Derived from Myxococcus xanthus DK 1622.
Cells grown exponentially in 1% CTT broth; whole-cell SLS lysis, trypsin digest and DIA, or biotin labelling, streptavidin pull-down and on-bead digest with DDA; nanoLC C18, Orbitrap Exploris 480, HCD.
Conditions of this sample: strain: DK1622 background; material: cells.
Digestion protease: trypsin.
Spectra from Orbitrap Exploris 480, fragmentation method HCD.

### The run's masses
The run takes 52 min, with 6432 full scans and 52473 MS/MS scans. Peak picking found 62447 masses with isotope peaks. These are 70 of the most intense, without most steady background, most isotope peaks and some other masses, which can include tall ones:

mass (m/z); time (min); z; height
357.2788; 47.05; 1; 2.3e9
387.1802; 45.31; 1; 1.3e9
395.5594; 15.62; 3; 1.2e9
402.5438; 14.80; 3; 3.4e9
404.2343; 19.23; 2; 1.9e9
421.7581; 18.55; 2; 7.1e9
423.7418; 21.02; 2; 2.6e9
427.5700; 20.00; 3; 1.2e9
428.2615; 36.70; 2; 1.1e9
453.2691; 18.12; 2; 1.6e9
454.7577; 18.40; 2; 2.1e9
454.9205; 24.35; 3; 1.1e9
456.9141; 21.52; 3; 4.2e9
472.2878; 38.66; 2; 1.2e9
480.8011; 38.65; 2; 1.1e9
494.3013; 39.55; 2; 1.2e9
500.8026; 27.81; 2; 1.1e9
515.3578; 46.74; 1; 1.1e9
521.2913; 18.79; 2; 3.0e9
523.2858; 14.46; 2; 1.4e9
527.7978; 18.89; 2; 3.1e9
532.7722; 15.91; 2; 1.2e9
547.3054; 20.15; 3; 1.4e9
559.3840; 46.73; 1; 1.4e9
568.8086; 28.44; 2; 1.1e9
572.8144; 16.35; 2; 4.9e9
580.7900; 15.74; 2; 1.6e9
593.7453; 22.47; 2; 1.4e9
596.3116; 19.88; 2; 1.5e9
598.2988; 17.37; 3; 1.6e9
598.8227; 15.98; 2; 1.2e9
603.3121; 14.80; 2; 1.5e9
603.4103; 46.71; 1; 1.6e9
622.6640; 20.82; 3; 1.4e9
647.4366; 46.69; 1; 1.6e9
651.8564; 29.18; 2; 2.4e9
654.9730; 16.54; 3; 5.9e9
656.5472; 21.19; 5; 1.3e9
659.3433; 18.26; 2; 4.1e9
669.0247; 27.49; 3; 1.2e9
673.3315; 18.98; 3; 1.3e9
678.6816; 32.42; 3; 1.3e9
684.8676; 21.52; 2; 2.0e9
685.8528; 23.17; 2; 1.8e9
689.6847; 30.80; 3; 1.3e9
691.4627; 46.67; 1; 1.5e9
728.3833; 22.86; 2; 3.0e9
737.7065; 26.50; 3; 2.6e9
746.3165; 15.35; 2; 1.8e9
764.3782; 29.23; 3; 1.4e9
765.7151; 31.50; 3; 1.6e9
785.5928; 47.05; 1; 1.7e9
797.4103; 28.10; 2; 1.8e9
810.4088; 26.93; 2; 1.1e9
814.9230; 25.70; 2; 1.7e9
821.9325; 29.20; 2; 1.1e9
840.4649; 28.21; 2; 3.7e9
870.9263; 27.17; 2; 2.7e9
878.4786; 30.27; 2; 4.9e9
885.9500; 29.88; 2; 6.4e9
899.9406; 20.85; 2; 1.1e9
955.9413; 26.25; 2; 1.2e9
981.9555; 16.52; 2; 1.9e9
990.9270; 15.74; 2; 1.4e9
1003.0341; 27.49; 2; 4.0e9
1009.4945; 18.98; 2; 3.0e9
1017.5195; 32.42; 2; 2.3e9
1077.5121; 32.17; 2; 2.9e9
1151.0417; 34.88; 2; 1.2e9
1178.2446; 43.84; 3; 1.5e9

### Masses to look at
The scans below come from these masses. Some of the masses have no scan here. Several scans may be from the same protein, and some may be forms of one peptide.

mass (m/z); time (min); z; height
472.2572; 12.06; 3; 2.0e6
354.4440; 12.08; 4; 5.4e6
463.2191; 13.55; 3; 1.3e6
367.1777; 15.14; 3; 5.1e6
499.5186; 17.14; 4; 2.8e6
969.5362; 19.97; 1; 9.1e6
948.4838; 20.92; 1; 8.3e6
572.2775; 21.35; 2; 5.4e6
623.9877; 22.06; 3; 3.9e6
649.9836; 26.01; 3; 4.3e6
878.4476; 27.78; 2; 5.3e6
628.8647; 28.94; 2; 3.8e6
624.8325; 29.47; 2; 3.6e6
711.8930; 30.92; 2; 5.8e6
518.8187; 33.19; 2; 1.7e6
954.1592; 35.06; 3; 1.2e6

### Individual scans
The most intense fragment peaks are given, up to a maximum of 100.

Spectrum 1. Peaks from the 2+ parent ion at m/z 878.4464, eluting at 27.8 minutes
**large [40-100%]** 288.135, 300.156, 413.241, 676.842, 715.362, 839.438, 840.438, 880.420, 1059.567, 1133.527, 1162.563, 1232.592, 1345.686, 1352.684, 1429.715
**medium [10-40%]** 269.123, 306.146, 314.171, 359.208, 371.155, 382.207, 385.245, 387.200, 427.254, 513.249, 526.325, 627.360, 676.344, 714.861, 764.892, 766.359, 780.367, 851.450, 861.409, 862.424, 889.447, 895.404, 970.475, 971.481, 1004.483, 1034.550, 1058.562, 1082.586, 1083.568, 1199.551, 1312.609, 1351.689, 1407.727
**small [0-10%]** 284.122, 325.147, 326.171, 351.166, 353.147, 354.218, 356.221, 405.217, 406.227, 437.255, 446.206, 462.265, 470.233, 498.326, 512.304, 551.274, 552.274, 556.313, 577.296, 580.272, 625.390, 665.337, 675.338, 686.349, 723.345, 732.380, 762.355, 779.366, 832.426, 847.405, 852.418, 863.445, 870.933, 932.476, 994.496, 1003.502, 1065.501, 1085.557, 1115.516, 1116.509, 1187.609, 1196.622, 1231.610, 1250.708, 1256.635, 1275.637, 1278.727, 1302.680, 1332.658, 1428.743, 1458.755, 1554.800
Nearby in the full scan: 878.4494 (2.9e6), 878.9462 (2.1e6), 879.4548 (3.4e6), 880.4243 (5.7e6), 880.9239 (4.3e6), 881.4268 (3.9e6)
Fragment ions:
- 288.135: b3-H2O
- 306.146: b3
- 387.200: b4-H2O
- 405.217: b4
- 556.313: y5
- 627.360: y6
- 676.344: y13²⁺
- 676.842: y13²⁺ 13C
- 839.438: y8
- 970.475: y9
- 1083.568: y10
- 1351.689: y13
Top candidate: FASVPGNLMPDAPGVQR - highly likely, 90%
Probably mixed in: VEVPGSEPVWVDTSVR (2+), giving y4 462.265, y5 577.296, y9 1058.562, y10 1187.609

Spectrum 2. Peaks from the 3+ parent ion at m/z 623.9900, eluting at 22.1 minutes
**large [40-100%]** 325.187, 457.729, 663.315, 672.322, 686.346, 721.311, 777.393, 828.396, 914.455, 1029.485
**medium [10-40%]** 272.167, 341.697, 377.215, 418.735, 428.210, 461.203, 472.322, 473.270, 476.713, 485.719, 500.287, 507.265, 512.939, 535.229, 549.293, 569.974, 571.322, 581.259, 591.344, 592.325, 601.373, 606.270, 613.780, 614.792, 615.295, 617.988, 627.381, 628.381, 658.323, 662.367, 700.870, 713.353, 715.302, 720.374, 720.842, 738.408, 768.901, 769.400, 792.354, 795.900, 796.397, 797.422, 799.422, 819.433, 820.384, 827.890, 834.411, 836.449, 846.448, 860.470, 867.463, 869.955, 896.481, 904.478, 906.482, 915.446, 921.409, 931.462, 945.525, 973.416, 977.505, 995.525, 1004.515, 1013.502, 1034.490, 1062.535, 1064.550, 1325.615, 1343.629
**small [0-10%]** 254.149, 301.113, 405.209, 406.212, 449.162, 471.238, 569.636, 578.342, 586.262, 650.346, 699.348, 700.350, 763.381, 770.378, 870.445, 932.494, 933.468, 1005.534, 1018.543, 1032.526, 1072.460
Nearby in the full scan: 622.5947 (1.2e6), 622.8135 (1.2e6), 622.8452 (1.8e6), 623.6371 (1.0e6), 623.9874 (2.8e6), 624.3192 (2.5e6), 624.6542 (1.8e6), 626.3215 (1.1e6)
Fragment ions: nothing assigned
Top candidate: no reliable match

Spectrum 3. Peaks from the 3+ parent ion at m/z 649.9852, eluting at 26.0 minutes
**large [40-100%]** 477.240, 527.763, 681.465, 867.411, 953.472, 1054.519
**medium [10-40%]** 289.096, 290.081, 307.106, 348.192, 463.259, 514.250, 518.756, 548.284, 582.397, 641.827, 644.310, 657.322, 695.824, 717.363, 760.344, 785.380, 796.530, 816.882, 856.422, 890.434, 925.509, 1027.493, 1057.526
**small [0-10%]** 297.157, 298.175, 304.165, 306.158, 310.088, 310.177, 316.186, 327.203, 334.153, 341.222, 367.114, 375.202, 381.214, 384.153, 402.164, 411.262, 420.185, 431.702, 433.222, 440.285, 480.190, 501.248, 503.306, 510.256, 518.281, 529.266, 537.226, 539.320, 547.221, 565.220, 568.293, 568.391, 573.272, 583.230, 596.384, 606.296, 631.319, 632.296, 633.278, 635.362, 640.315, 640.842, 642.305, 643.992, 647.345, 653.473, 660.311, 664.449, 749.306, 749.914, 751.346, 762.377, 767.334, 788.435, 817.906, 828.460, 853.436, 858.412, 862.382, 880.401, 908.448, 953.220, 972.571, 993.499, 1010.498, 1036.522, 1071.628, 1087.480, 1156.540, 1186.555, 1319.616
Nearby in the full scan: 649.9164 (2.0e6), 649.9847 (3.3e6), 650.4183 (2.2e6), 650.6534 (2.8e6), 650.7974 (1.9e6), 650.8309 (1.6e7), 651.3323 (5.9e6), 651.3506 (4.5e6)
Fragment ions:
- 298.175: b3-H2O
- 304.165: y2
- 316.186: b3
- 411.262: b4-H2O
- 433.222: y3-H2O
- 514.250: y8²⁺
- 548.284: y4
- 642.305: b11-H2O²⁺
- 643.992: p-H2O³⁺
- 644.310: p-NH3³⁺
- 647.345: y5
- 660.311: y10²⁺
- 695.824: y11²⁺
- 751.346: y12-H2O²⁺
- 760.344: y12²⁺
- 762.377: y6
- 816.882: y13²⁺
- 858.412: y14-H2O²⁺
- 867.411: y14²⁺
- 890.434: y7
- 1027.493: y8
- 1156.540: y9
- 1186.555: b10
- 1319.616: y10
Top candidate: TLTLEAYEHQDVPFER - almost certain, 99%
Probably mixed in: FVTPAQFEAYK (2+), giving y2 310.177, b3 348.192, y3 381.214, y4 510.256, y5 657.322, y6 785.380, y7 856.422, y8 953.472, y9 1054.519

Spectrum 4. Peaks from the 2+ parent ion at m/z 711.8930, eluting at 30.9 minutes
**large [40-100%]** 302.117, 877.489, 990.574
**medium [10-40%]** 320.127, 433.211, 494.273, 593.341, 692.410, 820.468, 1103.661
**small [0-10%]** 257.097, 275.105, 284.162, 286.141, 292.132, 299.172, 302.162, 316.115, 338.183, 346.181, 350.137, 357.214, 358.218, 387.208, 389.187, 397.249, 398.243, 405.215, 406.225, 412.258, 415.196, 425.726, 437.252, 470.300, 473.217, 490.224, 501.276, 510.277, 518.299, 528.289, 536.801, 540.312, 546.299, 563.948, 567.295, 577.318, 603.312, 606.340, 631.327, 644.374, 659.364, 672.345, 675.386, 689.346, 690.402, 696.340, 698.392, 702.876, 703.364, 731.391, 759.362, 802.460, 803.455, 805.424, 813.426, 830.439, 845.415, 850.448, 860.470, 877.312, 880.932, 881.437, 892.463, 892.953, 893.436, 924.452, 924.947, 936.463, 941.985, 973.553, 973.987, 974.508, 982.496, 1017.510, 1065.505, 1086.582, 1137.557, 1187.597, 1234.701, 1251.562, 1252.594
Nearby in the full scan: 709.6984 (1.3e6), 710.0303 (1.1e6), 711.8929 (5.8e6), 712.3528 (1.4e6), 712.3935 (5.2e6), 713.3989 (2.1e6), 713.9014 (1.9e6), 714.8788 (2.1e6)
Fragment ions:
- 292.132: a3
- 299.172: int LGQ
- 302.117: b3-H2O
- 320.127: b3
- 338.183: y2
- 346.181: int TMI
- 358.218: int MIL
- 398.243: int LGQV
- 405.215: a4
- 412.258: int ILGQ
- 433.211: b4
- 437.252: y3
- 494.273: y4
- 518.299: a5
- 528.289: b5-H2O
- 546.299: b5
- 593.341: y5
- 603.312: b6
- 675.386: y6-NH3
- 692.410: y6
- 813.426: b8-NH3
- 820.468: y7
- 830.439: b8
- 860.470: y8-NH3
- 877.489: y8
- 973.553: y9-NH3
- 990.574: y9
- 1103.661: y10
- 1234.701: y11
Top candidate: STMILGQVVGVYR - almost certain, 99%
Probably mixed in: VADAEMDLSAIMR (2+), giving b3 286.141, y6 690.402, y7 805.424, y8 936.463, y9 1065.505

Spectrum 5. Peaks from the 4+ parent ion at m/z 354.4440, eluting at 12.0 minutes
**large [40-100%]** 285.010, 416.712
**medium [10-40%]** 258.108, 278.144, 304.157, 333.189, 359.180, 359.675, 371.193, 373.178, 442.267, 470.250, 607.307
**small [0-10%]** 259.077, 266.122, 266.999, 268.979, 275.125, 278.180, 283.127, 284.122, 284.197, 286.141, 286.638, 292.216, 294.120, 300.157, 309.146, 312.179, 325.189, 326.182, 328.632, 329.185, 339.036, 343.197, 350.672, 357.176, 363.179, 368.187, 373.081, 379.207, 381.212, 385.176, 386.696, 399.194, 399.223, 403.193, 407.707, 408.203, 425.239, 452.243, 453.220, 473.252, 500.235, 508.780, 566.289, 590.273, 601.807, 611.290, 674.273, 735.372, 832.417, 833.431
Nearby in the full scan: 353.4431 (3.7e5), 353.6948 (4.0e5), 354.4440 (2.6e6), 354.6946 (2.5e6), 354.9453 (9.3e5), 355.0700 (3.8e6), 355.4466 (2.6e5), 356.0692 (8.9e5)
Fragment ions:
- 258.108: int ADA
- 275.125: int HH
- 278.144: y7³⁺
- 284.197: b3
- 286.141: int VAD
- 300.157: int DAI
- 304.157: y5²⁺
- 333.189: y3
- 357.176: int VADA
- 359.180: y6-H2O²⁺
- 359.675: y6-NH3²⁺
- 363.179: int PQH
- 368.187: y6²⁺
- 371.193: int ADAI
- 381.212: b4-H2O
- 399.223: b4
- 407.707: y7-H2O²⁺
- 408.203: y7-NH3²⁺
- 416.712: y7²⁺
- 453.220: y4-NH3
- 470.250: y4
- 500.235: int PQHH
- 508.780: y9²⁺
- 566.289: y10²⁺
- 601.807: y11²⁺
- 607.307: y5
- 735.372: y6
- 832.417: y7
Top candidate: LVADAIPQHHGTR - almost certain, 99%

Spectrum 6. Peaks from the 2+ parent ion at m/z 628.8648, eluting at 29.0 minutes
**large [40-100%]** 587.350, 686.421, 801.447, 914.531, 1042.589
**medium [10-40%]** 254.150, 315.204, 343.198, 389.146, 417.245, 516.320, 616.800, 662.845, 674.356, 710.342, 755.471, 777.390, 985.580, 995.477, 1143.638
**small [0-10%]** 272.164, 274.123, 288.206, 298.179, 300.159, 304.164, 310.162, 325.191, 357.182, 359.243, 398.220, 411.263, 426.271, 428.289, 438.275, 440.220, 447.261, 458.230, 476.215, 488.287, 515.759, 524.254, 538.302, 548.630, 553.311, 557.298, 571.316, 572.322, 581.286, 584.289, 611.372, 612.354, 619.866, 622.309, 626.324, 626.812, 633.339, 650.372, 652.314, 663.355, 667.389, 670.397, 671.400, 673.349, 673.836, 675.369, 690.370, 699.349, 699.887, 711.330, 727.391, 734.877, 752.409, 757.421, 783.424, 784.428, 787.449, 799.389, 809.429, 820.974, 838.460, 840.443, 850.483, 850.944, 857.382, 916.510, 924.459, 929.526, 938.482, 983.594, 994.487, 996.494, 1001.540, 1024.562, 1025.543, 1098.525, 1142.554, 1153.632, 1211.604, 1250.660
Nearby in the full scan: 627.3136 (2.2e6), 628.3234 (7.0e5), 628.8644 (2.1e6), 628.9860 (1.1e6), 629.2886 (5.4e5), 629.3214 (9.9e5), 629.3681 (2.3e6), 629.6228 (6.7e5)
Fragment ions:
- 254.150: b3-H2O
- 272.164: b3
- 304.164: y2
- 315.204: a4
- 325.191: b4-H2O
- 343.198: b4
- 417.245: y3
- 438.275: b5-H2O
- 516.320: y4
- 571.316: b6
- 572.322: y11²⁺
- 587.350: y5
- 619.866: p-H2O²⁺
- 686.421: y6
- 784.428: y7-NH3
- 801.447: y7
- 914.531: y8
- 985.580: y9
- 1042.589: y10
- 1143.638: y11
Top candidate: LTGALDVAVLER - almost certain, 99%

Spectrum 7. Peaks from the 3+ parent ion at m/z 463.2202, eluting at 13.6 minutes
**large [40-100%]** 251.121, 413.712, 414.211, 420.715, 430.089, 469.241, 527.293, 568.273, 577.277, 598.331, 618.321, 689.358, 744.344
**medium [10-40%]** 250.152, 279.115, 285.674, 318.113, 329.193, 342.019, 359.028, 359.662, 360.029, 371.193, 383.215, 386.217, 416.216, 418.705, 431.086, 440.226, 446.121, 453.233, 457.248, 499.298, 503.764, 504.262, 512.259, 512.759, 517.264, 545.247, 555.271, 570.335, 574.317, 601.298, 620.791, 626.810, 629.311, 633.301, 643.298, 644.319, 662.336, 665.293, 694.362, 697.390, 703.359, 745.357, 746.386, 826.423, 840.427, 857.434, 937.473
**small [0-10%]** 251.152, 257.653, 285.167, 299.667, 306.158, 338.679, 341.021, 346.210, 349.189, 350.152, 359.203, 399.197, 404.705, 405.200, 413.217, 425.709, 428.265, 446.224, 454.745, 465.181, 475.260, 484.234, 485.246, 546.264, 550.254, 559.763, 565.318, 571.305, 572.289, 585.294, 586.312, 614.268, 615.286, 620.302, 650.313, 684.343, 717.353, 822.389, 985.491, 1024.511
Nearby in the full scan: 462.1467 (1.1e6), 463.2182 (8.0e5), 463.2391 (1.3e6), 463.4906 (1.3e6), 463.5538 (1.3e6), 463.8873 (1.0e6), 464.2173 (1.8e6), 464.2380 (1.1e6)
Fragment ions:
- 251.121: a2
- 279.115: b2
- 306.158: int PHA
- 318.113: int MAD
- 350.152: b3
- 371.193: int ATTP
- 399.197: y4-NH3
- 404.705: y8-H2O²⁺
- 405.200: y8-NH3²⁺
- 413.712: y8²⁺
- 453.233: y9-H2O²⁺
- 465.181: b4
- 546.264: y11-H2O²⁺
- 555.271: y11²⁺
- 601.298: y6-NH3
- 618.321: y6
- 620.791: y12²⁺
- 689.358: y7
- 826.423: y8
Top candidate: FMADPHATTPGSR - almost certain, 99%
Probably mixed in: ARGELAVESPHEVEQAK (4+), giving b3 285.167, y3 346.210, b4 414.211, b5 527.293, y5 574.317, b6 598.331, y6 703.359, y7 840.427, y8 937.473, y9 1024.511

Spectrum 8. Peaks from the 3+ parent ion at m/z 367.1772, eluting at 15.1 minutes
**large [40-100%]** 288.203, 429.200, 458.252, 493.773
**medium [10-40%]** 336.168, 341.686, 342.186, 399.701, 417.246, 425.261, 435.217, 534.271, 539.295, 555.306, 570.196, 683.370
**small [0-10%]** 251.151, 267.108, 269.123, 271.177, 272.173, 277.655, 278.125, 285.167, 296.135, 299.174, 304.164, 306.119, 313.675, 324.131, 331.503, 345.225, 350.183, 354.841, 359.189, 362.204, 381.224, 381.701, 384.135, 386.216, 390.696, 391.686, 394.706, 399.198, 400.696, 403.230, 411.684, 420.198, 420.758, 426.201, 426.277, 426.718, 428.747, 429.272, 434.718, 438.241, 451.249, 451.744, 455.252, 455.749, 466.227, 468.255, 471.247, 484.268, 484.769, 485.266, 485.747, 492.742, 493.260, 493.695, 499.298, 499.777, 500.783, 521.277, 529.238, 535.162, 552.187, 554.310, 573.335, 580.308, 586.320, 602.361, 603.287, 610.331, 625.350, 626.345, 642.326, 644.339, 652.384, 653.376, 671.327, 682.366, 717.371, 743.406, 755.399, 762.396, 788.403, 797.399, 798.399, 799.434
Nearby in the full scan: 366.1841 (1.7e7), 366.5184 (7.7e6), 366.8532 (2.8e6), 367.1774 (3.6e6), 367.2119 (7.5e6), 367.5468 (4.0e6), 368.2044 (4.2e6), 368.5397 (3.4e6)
Fragment ions:
- 271.177: y2-NH3
- 288.203: y2
- 306.119: int GEH-H2O
- 324.131: int GEH
- 336.168: y5²⁺
- 384.135: int HMD
- 391.686: y6-H2O²⁺
- 400.696: y6²⁺
- 403.230: y3
- 420.198: y7-H2O²⁺
- 429.200: b4
- 485.747: y8²⁺
- 534.271: y4
- 671.327: y5
Top candidate: EIGEHMDIR - almost certain, 99%
Probably mixed in: VAQFLASHPK (3+), giving b3 299.174, y3 381.224, y4 468.255, y5 539.295

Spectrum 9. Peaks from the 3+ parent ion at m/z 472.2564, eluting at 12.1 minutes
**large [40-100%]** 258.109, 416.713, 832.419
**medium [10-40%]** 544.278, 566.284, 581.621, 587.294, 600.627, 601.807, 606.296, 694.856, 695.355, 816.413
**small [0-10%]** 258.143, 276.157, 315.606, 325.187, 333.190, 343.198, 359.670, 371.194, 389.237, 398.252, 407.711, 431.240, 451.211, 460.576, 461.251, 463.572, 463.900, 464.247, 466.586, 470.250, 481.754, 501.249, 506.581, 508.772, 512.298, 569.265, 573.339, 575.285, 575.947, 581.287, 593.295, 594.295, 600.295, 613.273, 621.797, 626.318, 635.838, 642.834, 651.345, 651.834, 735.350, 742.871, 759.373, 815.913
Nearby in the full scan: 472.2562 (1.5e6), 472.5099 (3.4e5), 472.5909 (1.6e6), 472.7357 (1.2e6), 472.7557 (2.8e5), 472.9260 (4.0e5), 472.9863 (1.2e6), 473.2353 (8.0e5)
Same neutral mass as scan 5, at another charge and at about the same time. Recurring here: that scan's y3, y4, y7, y7²⁺, y9²⁺, y10²⁺ and y11²⁺.
Fragment ions:
- 258.109: int ADA
- 333.190: y3
- 359.670: y6-NH3²⁺
- 371.194: int ADAI
- 407.711: y7-H2O²⁺
- 416.713: y7²⁺
- 464.247: b9-H2O²⁺
- 466.586: p-NH3³⁺
- 470.250: y4
- 508.772: y9²⁺
- 566.284: y10²⁺
- 593.295: y11-NH3²⁺
- 601.807: y11²⁺
- 642.834: y12-NH3²⁺
- 651.345: y12²⁺
- 735.350: y6
- 832.419: y7
Top candidate: LVADAIPQHHGTR - almost certain, 99%

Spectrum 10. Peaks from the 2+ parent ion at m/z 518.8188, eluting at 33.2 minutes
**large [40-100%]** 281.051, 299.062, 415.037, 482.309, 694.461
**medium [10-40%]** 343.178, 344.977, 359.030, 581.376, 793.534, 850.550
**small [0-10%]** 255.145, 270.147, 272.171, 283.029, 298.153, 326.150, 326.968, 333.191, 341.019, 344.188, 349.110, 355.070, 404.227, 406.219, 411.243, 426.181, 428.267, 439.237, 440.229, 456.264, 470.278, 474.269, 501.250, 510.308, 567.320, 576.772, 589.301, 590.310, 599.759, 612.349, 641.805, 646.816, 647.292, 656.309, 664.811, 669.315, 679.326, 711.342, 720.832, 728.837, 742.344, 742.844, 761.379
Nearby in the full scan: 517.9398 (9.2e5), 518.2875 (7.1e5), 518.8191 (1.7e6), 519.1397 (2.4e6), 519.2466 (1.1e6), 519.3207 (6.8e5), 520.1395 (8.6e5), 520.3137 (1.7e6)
Fragment ions:
- 255.145: y2-NH3
- 272.171: y2
- 343.178: b3
- 428.267: a4
- 456.264: b4
- 482.309: y4
- 510.308: p-NH3²⁺
- 581.376: y5
- 694.461: y6
- 793.534: y7
- 850.550: y8
Top candidate: WGVIVPLPR - almost certain, 99%

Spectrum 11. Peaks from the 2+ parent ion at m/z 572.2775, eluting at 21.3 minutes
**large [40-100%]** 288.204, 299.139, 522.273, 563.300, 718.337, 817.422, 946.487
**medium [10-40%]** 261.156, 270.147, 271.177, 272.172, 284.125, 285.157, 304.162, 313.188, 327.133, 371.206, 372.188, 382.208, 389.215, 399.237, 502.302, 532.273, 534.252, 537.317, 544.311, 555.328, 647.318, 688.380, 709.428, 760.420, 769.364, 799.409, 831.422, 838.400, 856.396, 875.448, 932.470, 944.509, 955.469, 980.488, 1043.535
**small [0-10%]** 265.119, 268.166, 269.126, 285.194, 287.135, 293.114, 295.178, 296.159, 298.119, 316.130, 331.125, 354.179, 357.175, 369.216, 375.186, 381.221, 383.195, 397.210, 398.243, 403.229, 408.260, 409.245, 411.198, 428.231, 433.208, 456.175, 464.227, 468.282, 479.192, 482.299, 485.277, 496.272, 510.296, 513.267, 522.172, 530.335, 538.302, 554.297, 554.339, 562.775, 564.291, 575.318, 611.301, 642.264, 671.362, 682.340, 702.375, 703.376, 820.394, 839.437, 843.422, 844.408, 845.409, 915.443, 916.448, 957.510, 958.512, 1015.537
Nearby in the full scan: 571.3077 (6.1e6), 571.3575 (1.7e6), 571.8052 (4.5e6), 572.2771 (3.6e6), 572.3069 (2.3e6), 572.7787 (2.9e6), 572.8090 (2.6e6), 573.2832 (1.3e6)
Fragment ions:
- 270.147: b3-H2O
- 357.175: b4-H2O
- 375.186: b4
- 464.227: y4
- 611.301: y5
- 682.340: y6
- 769.364: y7
- 820.394: b9-H2O
- 838.400: b9
- 856.396: y8
- 955.469: y9
Top candidate: STVSSAFASMR - highly likely, 90%

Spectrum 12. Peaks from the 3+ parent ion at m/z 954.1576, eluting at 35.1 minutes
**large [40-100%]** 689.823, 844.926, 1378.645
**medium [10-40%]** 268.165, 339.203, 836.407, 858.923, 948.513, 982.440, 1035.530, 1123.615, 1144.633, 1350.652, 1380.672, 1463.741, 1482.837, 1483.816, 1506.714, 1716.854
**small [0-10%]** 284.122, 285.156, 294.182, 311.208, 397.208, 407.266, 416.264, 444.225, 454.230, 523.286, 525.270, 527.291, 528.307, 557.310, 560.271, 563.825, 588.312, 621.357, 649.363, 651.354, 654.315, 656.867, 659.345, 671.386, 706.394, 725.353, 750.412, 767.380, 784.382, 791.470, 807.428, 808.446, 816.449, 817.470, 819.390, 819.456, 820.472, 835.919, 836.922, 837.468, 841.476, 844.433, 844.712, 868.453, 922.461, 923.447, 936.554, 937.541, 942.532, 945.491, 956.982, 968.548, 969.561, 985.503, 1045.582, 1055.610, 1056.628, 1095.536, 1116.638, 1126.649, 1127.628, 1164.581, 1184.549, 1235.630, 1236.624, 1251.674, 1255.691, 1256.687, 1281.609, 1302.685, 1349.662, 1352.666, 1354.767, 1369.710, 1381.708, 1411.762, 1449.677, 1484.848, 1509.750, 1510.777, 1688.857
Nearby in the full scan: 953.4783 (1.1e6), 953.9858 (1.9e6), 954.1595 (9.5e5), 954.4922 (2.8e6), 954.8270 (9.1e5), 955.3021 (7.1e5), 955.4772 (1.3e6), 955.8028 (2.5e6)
Fragment ions:
- 268.165: int PLG
- 339.203: int PLGA
- 397.208: int GLEP
- 416.264: y4
- 523.286: b10²⁺
- 560.271: int PGELY
- 563.825: b11-H2O²⁺
- 588.312: y6
- 621.357: b12²⁺
- 649.363: b6
- 659.345: y7
- 689.823: y13²⁺
- 706.394: b7
- 725.353: y14²⁺
- 819.390: y8
- 858.923: y17²⁺
- 948.513: b9
- 956.982: y19²⁺
- 982.440: y9
- 1045.582: b10
- 1095.536: y10
- 1116.638: a11
- 1144.633: b11
- 1281.609: y12
- 1354.767: b13
- 1378.645: y13
- 1449.677: y14
- 1482.837: b15
- 1506.714: y15
- 1716.854: y17
Top candidate: VHLLDAGLEPVPLGAPGELYC(+57.02)AGDGLAR - almost certain, 99%
Probably mixed in: AFPQINAEIDGEDVIFK (2+), giving y2 294.182, y3 407.266, b4 444.225, b5 557.310, y7 807.428, y10 1164.581, y12 1349.662

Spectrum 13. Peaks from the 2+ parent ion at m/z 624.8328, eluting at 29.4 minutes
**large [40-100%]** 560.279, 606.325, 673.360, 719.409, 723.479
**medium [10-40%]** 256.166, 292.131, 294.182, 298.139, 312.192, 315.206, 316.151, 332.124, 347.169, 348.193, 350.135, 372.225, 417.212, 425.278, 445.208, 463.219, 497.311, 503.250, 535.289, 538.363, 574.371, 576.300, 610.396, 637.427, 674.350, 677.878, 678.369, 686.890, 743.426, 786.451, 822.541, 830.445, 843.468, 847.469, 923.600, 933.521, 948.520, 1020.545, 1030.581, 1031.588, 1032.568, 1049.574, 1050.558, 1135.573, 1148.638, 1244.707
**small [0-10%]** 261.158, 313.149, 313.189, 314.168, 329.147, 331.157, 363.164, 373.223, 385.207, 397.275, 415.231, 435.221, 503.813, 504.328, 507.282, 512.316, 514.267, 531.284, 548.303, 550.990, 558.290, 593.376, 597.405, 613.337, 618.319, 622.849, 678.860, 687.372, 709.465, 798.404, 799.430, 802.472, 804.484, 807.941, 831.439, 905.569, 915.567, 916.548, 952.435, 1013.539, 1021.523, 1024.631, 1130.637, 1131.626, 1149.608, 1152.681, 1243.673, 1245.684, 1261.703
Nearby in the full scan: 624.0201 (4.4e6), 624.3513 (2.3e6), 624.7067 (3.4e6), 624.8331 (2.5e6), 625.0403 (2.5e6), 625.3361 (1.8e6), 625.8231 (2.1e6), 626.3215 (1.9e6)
Fragment ions:
- 298.139: b3-H2O
- 316.151: b3
- 329.147: int GGVN(+0.98)
- 332.124: int DSF-H2O
- 347.169: y3
- 348.193: int SFL
- 350.135: int DSF
- 385.207: y8-NH3²⁺
- 435.221: a4
- 445.208: b4-H2O
- 463.219: b4
- 503.250: y5
- 558.290: b5-H2O
- 560.279: y6
- 576.300: b5
- 673.360: y7
- 786.451: y8
- 933.521: y9
- 1020.545: y10
- 1135.573: y11
Top candidate: IDSFLLGGVN(+0.98)GR - highly likely, 90%

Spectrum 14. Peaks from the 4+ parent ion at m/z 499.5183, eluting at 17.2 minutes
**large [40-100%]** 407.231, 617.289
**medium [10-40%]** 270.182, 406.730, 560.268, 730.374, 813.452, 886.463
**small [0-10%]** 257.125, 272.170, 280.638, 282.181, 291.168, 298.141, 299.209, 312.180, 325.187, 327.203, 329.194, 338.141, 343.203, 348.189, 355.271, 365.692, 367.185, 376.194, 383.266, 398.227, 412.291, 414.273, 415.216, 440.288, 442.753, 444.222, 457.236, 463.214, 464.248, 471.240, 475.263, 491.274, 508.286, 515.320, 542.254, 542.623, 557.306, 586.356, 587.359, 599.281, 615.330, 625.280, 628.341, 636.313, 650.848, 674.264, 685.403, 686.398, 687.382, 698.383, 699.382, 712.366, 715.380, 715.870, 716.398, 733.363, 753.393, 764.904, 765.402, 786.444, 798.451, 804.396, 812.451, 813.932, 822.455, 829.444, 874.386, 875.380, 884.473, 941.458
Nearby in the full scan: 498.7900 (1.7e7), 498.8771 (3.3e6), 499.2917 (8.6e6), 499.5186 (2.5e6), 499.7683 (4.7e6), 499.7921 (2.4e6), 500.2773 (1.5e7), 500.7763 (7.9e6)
Fragment ions:
- 257.125: b3
- 343.203: y7²⁺
- 376.194: y4
- 475.263: y5
- 542.623: y17³⁺
- 615.330: y13²⁺
- 650.848: y14²⁺
- 685.403: y7
- 764.904: y16²⁺
- 765.402: y16²⁺ 13C
- 822.455: y8
Top candidate: GQAIPVEAGHAAAHPLVGSGR - highly likely, 90%
Probably mixed in: LAPEATPLGK (2+), giving b3 282.181, y4 414.273, y5 515.320, y6 586.356, y8 812.451

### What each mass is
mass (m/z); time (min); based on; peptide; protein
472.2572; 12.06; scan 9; LVADAIPQHHGTR; HDIG domain protein (Q1D374)
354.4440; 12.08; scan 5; LVADAIPQHHGTR; HDIG domain protein (Q1D374)
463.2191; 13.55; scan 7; FMADPHATTPGSR; Non-ribosomal peptide synthase (Q1D3K4)
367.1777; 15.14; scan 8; EIGEHMDIR; lexA
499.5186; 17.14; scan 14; GQAIPVEAGHAAAHPLVGSGR; Non-ribosomal peptide synthase (Q1D3K4)
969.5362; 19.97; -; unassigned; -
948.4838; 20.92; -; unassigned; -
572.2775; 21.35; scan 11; STVSSAFASMR; HDIG domain protein (Q1D374)
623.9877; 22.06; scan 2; unassigned; -
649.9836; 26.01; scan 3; TLTLEAYEHQDVPFER; Non-ribosomal peptide synthase (Q1D3K4)
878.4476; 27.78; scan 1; FASVPGNLMPDAPGVQR; HDIG domain protein (Q1D374)
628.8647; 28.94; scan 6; LTGALDVAVLER; Non-ribosomal peptide synthase (Q1D3K4)
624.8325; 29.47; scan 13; IDSFLLGGVN(+0.98)GR; lexA
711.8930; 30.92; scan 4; STMILGQVVGVYR; lexA
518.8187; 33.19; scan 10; WGVIVPLPR; Non-ribosomal peptide synthase (Q1D3K4)
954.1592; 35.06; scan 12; VHLLDAGLEPVPLGAPGELYC(+57.02)AGDGLAR; Non-ribosomal peptide synthase (Q1D3K4)

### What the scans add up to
- Scans 1, 5, 9 and 11: 3 peptides of HDIG domain protein (MXAN_4737, Q1D374). These scans cover residues 123-133, 278-294 and 679-691 of its 837 residues.
- Scans 3, 6, 7, 10, 12 and 14: 6 peptides of Non-ribosomal peptide synthase (MXAN_4601, Q1D3K4). These scans cover residues 358-378, 644-652, 1522-1534, 2537-2564, 2847-2858 and 3130-3145 of its 3292 residues.
- Scans 4, 8 and 13: 3 peptides of LexA repressor (lexA, Q1D406). These scans cover residues 30-38, 113-124 and 202-214 of its 222 residues.